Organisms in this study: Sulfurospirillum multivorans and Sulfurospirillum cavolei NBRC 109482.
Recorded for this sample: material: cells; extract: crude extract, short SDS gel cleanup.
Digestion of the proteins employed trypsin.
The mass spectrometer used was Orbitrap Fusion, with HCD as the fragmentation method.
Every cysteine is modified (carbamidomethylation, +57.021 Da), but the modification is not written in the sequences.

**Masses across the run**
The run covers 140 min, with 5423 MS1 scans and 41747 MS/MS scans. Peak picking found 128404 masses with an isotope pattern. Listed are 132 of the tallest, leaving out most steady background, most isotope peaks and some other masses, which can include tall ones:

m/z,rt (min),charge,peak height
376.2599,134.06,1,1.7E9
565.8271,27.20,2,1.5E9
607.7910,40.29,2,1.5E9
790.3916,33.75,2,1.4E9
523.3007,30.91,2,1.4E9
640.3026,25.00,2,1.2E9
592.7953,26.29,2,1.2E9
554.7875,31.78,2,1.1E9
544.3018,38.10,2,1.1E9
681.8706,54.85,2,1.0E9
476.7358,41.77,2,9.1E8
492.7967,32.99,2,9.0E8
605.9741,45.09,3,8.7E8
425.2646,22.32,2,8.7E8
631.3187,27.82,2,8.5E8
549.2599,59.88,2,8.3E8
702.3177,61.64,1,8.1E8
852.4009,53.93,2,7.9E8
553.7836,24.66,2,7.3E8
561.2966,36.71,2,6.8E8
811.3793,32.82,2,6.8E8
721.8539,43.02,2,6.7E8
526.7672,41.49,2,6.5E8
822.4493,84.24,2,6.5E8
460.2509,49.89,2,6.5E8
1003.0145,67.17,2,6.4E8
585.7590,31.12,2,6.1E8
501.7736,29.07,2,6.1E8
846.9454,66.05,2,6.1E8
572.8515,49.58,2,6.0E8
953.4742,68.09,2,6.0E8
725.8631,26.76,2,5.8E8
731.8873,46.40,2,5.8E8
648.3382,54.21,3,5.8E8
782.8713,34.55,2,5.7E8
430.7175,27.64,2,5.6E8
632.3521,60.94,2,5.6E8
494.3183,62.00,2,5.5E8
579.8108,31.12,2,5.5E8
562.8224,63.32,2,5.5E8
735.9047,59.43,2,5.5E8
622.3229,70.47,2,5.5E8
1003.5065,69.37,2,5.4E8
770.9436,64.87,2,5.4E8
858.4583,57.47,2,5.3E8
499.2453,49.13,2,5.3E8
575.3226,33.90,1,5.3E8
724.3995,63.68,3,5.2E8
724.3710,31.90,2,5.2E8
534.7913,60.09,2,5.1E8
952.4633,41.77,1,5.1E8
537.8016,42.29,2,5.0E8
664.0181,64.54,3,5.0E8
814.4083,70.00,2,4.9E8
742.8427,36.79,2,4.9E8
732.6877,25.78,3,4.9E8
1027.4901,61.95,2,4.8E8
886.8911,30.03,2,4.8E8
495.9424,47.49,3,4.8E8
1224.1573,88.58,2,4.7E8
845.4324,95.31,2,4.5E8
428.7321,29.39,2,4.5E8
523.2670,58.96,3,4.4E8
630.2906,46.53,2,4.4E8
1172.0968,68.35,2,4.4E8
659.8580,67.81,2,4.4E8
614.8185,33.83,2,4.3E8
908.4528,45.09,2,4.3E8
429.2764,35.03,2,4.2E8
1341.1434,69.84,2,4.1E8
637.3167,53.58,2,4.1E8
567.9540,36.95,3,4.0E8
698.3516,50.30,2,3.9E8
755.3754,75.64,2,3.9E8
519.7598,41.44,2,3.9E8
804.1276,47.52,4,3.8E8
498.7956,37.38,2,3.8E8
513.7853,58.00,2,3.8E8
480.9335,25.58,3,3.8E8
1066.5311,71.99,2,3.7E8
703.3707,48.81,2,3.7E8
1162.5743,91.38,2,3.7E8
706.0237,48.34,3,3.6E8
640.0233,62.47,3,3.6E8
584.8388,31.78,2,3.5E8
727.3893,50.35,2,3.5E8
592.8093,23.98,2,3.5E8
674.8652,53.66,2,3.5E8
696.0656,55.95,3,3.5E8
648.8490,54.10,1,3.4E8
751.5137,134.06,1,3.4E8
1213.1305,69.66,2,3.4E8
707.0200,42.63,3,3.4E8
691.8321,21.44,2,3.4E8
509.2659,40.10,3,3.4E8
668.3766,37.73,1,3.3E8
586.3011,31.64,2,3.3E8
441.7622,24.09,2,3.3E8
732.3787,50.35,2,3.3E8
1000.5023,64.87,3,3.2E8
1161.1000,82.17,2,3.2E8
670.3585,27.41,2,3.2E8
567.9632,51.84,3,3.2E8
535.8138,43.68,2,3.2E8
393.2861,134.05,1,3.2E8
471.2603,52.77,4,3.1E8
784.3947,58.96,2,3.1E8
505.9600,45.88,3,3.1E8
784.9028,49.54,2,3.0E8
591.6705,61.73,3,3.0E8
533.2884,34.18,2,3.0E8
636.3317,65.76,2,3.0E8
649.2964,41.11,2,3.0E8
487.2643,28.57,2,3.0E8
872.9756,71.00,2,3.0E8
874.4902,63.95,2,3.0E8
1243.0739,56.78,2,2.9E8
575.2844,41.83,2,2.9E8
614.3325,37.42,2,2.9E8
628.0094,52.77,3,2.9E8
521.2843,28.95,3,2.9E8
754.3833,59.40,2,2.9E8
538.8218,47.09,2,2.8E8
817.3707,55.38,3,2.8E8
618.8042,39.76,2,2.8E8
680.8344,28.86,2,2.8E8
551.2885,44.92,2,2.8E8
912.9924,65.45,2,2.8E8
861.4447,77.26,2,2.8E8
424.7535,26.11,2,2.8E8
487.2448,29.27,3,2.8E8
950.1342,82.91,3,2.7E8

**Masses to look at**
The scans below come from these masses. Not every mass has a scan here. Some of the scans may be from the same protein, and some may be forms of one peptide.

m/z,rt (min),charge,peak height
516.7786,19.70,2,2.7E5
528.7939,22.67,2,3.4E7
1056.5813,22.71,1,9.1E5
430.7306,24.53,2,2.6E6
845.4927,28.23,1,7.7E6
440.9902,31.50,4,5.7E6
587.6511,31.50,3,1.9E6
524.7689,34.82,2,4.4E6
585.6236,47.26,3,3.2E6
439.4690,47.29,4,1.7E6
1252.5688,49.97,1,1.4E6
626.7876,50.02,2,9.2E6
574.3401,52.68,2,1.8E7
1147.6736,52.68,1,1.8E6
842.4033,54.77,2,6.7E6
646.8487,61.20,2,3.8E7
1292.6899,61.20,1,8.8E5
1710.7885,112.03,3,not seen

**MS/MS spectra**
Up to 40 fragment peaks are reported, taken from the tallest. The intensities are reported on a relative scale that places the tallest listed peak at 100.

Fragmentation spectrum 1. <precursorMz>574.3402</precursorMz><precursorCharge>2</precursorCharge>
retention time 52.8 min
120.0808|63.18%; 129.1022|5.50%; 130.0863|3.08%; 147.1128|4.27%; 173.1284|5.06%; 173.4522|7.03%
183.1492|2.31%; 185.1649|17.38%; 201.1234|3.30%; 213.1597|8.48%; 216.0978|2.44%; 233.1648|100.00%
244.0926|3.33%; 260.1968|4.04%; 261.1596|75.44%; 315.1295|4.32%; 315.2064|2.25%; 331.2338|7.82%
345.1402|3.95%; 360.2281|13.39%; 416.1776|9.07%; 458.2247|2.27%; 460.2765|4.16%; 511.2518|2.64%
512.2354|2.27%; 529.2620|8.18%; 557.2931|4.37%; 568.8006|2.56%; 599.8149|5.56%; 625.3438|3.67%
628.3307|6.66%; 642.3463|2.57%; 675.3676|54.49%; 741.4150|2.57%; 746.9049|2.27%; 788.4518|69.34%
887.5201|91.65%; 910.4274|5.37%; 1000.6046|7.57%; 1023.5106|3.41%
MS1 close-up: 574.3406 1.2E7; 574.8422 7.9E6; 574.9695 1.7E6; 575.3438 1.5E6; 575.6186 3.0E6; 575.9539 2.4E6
Suggested sequence: FLVITNEALK [confident, 99%]
From: NAD(P)H nitroreductase (SMUL_1364, A0AA86DZB4)
Peaks accounted for: 233.16 is a2 | 887.52 is y8 | 261.16 is b2 | 788.45 is y7 | 120.08 is immonium F | 675.37 is y6 | 185.16 is int LV-28 | 360.23 is b3 | 416.18 is int TNEA | 213.16 is int LV | 331.23 is y3 | 1000.60 is y9 | 129.10 is y1-18 | 557.29 is y5-17 | 315.13 is int NEA | 147.11 is y1 | 460.28 is y4 | 260.20 is y2 | 345.14 is int TNE | 244.09 is int NE | 130.09 is y1-17 | 216.10 is int TN | 458.22 is int ITNE

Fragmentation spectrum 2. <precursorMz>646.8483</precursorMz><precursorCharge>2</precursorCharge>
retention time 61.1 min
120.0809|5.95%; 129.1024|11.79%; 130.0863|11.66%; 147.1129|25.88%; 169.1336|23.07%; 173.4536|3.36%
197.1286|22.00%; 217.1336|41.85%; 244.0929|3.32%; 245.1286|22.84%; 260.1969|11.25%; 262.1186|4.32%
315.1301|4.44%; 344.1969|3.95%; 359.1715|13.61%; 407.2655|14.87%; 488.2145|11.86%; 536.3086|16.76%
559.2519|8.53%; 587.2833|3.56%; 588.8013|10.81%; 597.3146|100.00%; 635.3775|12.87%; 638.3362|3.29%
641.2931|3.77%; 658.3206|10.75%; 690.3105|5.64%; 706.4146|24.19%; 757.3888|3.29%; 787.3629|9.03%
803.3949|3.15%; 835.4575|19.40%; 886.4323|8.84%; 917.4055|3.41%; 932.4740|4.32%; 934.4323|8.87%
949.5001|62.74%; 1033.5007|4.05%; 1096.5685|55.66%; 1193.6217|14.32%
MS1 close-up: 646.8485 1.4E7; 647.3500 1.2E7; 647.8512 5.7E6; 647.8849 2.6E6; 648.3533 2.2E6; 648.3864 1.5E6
Suggested sequence: VPFNEAVEFIK [confident, 99%]
From: NAD(P)H nitroreductase (SMUL_1364, A0AA86DZB4)
Peaks accounted for: 597.31 is y10(2+) | 949.50 is y8 | 1096.57 is y9 | 217.13 is int PF-28 | 147.11 is y1 | 706.41 is y6 | 169.13 is a2 | 245.13 is int PF | 197.13 is b2 | 835.46 is y7 | 536.31 is y4 | 407.27 is y3 | 1193.62 is y10 | 359.17 is int PFN | 635.38 is y5 | 488.21 is int PFNE | 129.10 is y1-18 | 130.09 is y1-17 | 260.20 is y2 | 588.80 is y10-17(2+) | 658.32 is b6 | 886.43 is b8 | 559.25 is int PFNEA | 120.08 is immonium F | 315.13 is int NEA | 932.47 is y8-17 | 262.12 is int FN | 1033.50 is b9 | 344.20 is b3 | 641.29 is b6-17 | 587.28 is b5 | 244.09 is int NE | 757.39 is b7 | 638.34 is prec-17(2+)

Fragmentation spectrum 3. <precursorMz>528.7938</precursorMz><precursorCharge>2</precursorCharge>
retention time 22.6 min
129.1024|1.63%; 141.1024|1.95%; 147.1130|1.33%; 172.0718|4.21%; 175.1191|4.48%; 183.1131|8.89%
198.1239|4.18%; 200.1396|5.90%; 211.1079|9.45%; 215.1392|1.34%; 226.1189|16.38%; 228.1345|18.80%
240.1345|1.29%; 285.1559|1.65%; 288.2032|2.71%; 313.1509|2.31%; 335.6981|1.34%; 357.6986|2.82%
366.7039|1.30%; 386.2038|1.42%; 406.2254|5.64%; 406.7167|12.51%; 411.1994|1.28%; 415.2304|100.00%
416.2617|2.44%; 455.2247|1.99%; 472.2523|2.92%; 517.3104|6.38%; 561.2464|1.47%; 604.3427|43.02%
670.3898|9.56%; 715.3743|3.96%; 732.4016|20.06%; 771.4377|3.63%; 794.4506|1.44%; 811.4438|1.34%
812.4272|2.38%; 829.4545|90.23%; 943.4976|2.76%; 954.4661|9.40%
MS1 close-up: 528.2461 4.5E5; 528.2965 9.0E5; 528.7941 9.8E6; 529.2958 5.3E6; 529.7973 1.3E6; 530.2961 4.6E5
Suggested sequence: INPQSTQLR [confident, 99%]
From: NAD(P)H nitroreductase (SMUL_1364, A0AA86DZB4)
Peaks accounted for: 415.23 is y7(2+) | 829.45 is y7 | 604.34 is y5 | 732.40 is y6 | 228.13 is b2 | 226.12 is int PQ | 406.72 is y7-17(2+) | 211.11 is b2-17 | 517.31 is y4 | 200.14 is a2 | 406.23 is y7-18(2+) | 175.12 is y1 | 198.12 is int PQ-28 | 715.37 is y6-17 | 472.25 is y8(2+) | 357.70 is y6-18(2+) | 943.50 is y8 | 288.20 is y2 | 416.26 is y3 | 812.43 is y7-17 | 313.15 is int PQS | 811.44 is y7-18 | 366.70 is y6(2+)

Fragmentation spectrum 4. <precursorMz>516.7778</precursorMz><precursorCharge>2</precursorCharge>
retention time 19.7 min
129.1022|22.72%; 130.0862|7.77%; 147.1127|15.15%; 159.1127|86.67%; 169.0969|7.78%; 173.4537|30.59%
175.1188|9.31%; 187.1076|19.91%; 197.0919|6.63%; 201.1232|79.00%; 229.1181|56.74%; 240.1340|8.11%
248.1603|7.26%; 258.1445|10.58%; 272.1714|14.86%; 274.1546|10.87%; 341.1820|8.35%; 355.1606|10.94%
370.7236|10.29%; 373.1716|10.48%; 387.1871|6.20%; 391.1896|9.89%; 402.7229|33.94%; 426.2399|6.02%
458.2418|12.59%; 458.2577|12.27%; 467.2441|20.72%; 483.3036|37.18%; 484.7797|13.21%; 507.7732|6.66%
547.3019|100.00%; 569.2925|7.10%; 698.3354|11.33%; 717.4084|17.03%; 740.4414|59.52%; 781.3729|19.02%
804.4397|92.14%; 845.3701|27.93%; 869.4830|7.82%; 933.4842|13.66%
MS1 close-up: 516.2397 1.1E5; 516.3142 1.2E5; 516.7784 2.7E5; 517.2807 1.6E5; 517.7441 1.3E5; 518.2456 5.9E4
Suggested sequence: VESGIPM(ox)KR [confident, 99%]
From: NAD(P)H nitroreductase (SMUL_1364, A0AA86DZB4)
Peaks accounted for: 547.30 is y4 | 804.44 is y7 | 201.12 is a2 | 740.44 is y7-64 | 229.12 is b2 | 483.30 is y4-64 | 402.72 is y7(2+) | 467.24 is y8(2+) | 717.41 is y6 | 933.48 is y8 | 484.78 is prec-64(2+) | 458.24 is y8-18(2+) | 355.16 is b4-18 | 274.15 is y4(2+) | 258.14 is int SGI | 373.17 is b4 | 370.72 is y7-64(2+) | 175.12 is y1 | 240.13 is int SGI-18 | 869.48 is y8-64 | 507.77 is prec-18(2+) | 387.19 is int ESGI

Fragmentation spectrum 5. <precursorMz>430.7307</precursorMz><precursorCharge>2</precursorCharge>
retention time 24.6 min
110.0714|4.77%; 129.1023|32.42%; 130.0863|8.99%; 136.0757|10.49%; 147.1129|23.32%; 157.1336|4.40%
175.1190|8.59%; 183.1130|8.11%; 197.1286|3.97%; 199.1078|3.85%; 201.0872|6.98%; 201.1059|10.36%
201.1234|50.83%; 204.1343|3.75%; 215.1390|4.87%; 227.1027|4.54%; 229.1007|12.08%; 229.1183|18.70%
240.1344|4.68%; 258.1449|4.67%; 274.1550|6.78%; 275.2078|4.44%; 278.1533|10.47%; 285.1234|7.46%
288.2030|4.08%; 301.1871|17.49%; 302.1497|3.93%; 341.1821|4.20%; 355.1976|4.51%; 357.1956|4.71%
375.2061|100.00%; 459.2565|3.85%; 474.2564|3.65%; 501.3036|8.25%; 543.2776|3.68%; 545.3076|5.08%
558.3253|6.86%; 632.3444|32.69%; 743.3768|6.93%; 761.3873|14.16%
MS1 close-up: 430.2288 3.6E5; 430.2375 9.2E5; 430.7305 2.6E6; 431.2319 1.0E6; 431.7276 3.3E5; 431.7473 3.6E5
Against scan 4, this peptide measures about 172.09 Da lighter. Shared peaks include scan 4's b2. Moved by the same mass: that scan's y4 to 375.21 (y3 here), y6 to 545.31 (y5 here), y7 to 632.34 (y6 here), y8 to 761.39 (y7 here).
Suggested sequence: VESGIPMK [confident, 99%]
From: NAD(P)H nitroreductase (SMUL_1364, A0AA86DZB4)
Peaks accounted for: 375.21 is y3 | 201.12 is a2 | 632.34 is y6 | 129.10 is y1-18 | 147.11 is y1 | 229.12 is b2 | 761.39 is y7 | 229.10 is int PM | 278.15 is y2 | 201.11 is int PM-28 | 130.09 is y1-17 | 743.38 is y7-18 | 545.31 is y5 | 357.20 is y3-18 | 240.13 is int SGI-18 | 258.14 is int SGI | 355.20 is int SGIP

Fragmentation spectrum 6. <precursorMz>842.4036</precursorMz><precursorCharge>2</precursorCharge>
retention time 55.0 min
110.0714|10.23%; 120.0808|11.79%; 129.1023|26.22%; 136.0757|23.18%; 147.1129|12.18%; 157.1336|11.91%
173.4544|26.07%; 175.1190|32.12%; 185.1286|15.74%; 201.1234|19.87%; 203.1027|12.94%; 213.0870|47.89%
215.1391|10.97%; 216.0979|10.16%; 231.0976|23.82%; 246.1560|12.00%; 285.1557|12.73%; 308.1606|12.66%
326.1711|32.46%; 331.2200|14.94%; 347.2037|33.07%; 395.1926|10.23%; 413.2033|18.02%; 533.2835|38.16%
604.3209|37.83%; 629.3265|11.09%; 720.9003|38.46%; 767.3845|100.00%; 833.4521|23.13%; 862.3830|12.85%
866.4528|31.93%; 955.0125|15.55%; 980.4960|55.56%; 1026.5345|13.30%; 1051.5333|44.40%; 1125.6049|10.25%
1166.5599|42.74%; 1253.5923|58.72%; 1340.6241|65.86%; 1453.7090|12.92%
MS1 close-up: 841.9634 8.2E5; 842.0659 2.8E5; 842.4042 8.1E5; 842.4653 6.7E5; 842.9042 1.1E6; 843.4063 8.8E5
Suggested sequence: ETLSSDANVYAWTAR [confident, 99%]
From: NAD(P)H nitroreductase (SMUL_1364, A0AA86DZB4)
Peaks accounted for: 767.38 is y6 | 1340.62 is y12 | 1253.59 is y11 | 980.50 is y8 | 213.09 is b2-18 | 1051.53 is y9 | 1166.56 is y10 | 533.28 is y4 | 604.32 is y5 | 347.20 is y3 | 326.17 is b3-18 | 175.12 is y1 | 866.45 is y7 | 231.10 is b2 | 136.08 is immonium Y | 201.12 is int LS | 413.20 is b4-18 | 203.10 is a2 | 1453.71 is y13 | 285.16 is int ANV | 246.16 is y2 | 215.14 is int TL

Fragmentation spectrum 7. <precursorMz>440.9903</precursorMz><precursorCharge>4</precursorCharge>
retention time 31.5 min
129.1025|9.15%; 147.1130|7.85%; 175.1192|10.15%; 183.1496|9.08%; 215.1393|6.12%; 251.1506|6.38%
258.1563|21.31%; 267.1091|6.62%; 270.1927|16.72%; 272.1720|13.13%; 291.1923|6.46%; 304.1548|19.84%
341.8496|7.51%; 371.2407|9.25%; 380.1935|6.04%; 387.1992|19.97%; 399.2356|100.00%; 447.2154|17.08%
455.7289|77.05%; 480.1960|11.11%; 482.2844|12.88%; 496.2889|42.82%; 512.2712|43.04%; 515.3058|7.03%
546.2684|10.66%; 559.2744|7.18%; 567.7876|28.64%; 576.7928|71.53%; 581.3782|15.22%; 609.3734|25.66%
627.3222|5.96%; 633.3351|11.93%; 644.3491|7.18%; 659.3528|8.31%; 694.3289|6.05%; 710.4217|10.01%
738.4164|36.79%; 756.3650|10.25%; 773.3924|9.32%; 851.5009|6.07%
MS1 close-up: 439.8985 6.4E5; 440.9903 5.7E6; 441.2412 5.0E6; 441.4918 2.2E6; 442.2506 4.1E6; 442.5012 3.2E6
Suggested sequence: RLEPIEIHEESRPR [confident, 99%]
From: DNA-directed RNA polymerase subunit beta' (rpoC, A0AA86AKX5)
Peaks accounted for: 399.24 is b3 | 455.73 is y7(2+) | 576.79 is y9(2+) | 512.27 is y8(2+) | 496.29 is b4 | 738.42 is b6 | 567.79 is y9-18(2+) | 609.37 is b5 | 258.16 is y4(2+) | 387.20 is y6(2+) | 304.15 is y7(3+) | 447.22 is y7-17(2+) | 270.19 is b2 | 581.38 is a5 | 272.17 is y2 | 633.34 is y10(2+) | 756.37 is y6-17 | 175.12 is y1 | 710.42 is a6 | 773.39 is y6 | 371.24 is a3 | 341.85 is y8(3+) | 644.35 is y5 | 515.31 is y4 | 267.11 is int HE | 251.15 is int IH | 851.50 is b7 | 380.19 is int EIH | 627.32 is y5-17

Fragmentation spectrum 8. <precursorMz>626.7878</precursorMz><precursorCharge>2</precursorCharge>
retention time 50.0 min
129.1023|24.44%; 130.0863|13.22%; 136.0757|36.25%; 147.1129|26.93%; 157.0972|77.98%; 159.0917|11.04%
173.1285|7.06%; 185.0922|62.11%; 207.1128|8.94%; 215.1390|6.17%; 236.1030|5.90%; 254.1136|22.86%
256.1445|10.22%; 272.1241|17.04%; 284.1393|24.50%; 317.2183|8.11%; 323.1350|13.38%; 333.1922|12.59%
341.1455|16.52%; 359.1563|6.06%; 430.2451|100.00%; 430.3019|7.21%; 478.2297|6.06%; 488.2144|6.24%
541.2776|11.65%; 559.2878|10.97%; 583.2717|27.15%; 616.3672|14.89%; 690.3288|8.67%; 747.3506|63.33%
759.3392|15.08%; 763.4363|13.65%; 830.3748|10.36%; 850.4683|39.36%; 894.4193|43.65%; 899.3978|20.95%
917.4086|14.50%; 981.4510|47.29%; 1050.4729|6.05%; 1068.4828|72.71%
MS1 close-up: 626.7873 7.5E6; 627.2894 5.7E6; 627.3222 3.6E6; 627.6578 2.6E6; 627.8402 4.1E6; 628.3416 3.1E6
Suggested sequence: SPSSFGMEPWK [confident, 99%]
From: NAD(P)H nitroreductase (SMUL_1364, A0AA86DZB4)
Peaks accounted for: 430.25 is y3 | 157.10 is a2 | 1068.48 is y9 | 747.35 is y6 | 185.09 is b2 | 981.45 is y8 | 894.42 is y7 | 583.27 is y10(2+) | 147.11 is y1 | 284.14 is int PW | 129.10 is y1-18 | 254.11 is b3-18 | 272.12 is b3 | 341.15 is b4-18 | 130.09 is y1-17 | 333.19 is y2 | 541.28 is y4-18 | 159.09 is immonium W | 559.29 is y4 | 256.14 is int PW-28 | 690.33 is y5 | 488.21 is b5-18 | 359.16 is b4 | 1050.47 is y9-18
Looks chimeric with: NRGEASSGASISFGEIGLK (3+), giving 317.22 is y3 | 430.30 is y4 | 616.37 is y6 | 759.34 is b8 | 763.44 is y7 | 830.37 is b9 | 850.47 is y8 | 917.41 is b10

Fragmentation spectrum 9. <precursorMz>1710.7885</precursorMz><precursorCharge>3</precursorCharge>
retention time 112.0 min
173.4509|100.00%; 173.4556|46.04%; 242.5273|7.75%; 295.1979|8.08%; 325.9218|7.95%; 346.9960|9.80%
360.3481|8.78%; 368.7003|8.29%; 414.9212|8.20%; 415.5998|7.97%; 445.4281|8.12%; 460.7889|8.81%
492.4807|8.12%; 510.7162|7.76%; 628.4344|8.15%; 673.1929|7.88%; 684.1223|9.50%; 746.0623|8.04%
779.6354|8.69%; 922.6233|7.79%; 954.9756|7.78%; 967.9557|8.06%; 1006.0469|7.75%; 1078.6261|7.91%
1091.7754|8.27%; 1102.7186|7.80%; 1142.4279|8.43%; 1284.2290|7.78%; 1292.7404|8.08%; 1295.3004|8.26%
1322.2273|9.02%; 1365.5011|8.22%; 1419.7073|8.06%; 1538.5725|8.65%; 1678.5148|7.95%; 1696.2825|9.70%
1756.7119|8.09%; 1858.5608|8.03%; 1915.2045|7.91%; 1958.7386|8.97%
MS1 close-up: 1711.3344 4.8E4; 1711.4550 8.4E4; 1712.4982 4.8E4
Suggested sequence: not identified

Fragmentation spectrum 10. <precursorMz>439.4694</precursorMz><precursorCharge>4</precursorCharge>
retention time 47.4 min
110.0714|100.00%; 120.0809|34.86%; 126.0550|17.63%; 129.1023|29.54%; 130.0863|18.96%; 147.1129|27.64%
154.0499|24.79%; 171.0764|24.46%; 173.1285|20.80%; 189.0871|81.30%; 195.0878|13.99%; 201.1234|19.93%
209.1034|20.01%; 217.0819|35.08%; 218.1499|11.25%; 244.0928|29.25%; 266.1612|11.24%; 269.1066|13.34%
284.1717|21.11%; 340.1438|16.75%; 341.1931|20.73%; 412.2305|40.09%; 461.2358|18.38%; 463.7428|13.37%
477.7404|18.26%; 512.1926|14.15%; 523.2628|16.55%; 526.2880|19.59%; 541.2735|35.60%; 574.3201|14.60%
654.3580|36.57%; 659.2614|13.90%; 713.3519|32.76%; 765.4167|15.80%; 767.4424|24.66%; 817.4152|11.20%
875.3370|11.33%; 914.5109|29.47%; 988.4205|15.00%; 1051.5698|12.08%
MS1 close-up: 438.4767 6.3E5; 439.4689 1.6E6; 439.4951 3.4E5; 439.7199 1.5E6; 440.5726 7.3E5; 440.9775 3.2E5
Suggested sequence: ISEDQMHFILEAGHK [confident, 99%]
From: NAD(P)H nitroreductase (SMUL_1364, A0AA86DZB4)
Peaks accounted for: 110.07 is immonium H | 189.09 is int SE-28 | 412.23 is y4 | 654.36 is y6 | 541.27 is y5 | 217.08 is int SE | 120.08 is immonium F | 713.35 is y12(2+) | 129.10 is y1-18 | 914.51 is y8 | 244.09 is int DQ | 147.11 is y1 | 767.44 is y7 | 284.17 is y2 | 173.13 is a2 | 341.19 is y3 | 201.12 is b2 | 526.29 is y9(2+) | 130.09 is y1-17 | 523.26 is y5-18 | 988.42 is b8 | 512.19 is int DQMH | 195.09 is int GH | 269.11 is int MH | 1051.57 is y9 | 266.16 is y2-18

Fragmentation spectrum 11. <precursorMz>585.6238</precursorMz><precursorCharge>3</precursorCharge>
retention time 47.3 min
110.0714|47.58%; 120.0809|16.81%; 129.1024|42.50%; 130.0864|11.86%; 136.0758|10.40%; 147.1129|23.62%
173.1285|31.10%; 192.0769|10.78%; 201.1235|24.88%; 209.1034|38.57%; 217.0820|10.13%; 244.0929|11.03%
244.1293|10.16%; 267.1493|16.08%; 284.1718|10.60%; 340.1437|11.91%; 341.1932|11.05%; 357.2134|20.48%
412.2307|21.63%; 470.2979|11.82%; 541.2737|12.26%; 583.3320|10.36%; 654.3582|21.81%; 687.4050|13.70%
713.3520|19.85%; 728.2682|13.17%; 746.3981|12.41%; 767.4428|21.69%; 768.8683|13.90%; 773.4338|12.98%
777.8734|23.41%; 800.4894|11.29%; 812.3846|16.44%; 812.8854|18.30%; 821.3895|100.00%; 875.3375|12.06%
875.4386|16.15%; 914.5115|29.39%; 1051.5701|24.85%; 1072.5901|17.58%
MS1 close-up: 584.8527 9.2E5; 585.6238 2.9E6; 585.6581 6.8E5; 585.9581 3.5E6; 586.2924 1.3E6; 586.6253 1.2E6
The same neutral mass as scan 10, at another charge and at about the same time. Shared peaks include that scan's y3, y4, y5, y6, y7, y8, y9 and y12(2+).
Suggested sequence: ISEDQMHFILEAGHK [confident, 99%]
From: NAD(P)H nitroreductase (SMUL_1364, A0AA86DZB4)
Peaks accounted for: 821.39 is y14(2+) | 110.07 is immonium H | 129.10 is y1-18 | 173.13 is a2 | 914.51 is y8 | 201.12 is b2 | 1051.57 is y9 | 147.11 is y1 | 777.87 is y13(2+) | 654.36 is y6 | 767.44 is y7 | 412.23 is y4 | 713.35 is y12(2+) | 812.89 is y14-18(2+) isotope | 120.08 is immonium F | 812.38 is y14-18(2+) | 768.87 is y13-18(2+) | 541.27 is y5 | 130.09 is y1-17 | 341.19 is y3 | 244.09 is int DQ | 284.17 is y2 | 217.08 is int SE

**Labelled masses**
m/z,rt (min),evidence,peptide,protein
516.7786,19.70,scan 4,VESGIPM(ox)KR,NAD(P)H nitroreductase (A0AA86DZB4)
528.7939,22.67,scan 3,INPQSTQLR,NAD(P)H nitroreductase (A0AA86DZB4)
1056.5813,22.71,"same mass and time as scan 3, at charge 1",INPQSTQLR,NAD(P)H nitroreductase (A0AA86DZB4)
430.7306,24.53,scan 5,VESGIPMK,NAD(P)H nitroreductase (A0AA86DZB4)
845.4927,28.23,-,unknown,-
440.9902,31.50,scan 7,RLEPIEIHEESRPR,rpoC
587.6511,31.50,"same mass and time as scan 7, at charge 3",RLEPIEIHEESRPR,rpoC
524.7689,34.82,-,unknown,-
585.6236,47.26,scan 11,ISEDQMHFILEAGHK,NAD(P)H nitroreductase (A0AA86DZB4)
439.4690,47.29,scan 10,ISEDQMHFILEAGHK,NAD(P)H nitroreductase (A0AA86DZB4)
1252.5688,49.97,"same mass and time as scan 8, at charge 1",SPSSFGMEPWK,NAD(P)H nitroreductase (A0AA86DZB4)
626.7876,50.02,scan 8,SPSSFGMEPWK,NAD(P)H nitroreductase (A0AA86DZB4)
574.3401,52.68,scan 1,FLVITNEALK,NAD(P)H nitroreductase (A0AA86DZB4)
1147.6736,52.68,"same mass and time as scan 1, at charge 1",FLVITNEALK,NAD(P)H nitroreductase (A0AA86DZB4)
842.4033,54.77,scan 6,ETLSSDANVYAWTAR,NAD(P)H nitroreductase (A0AA86DZB4)
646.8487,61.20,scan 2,VPFNEAVEFIK,NAD(P)H nitroreductase (A0AA86DZB4)
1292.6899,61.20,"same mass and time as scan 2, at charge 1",VPFNEAVEFIK,NAD(P)H nitroreductase (A0AA86DZB4)
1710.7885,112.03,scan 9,unknown,-

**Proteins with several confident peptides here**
- Scans 1, 2, 3, 4, 5, 6, 8, 10 and 11: 8 peptides of NAD(P)H nitroreductase (SMUL_1364, A0AA86DZB4). These scans cover residues 24-59, 90-98, 122-136 and 190-209 of its 209 residues.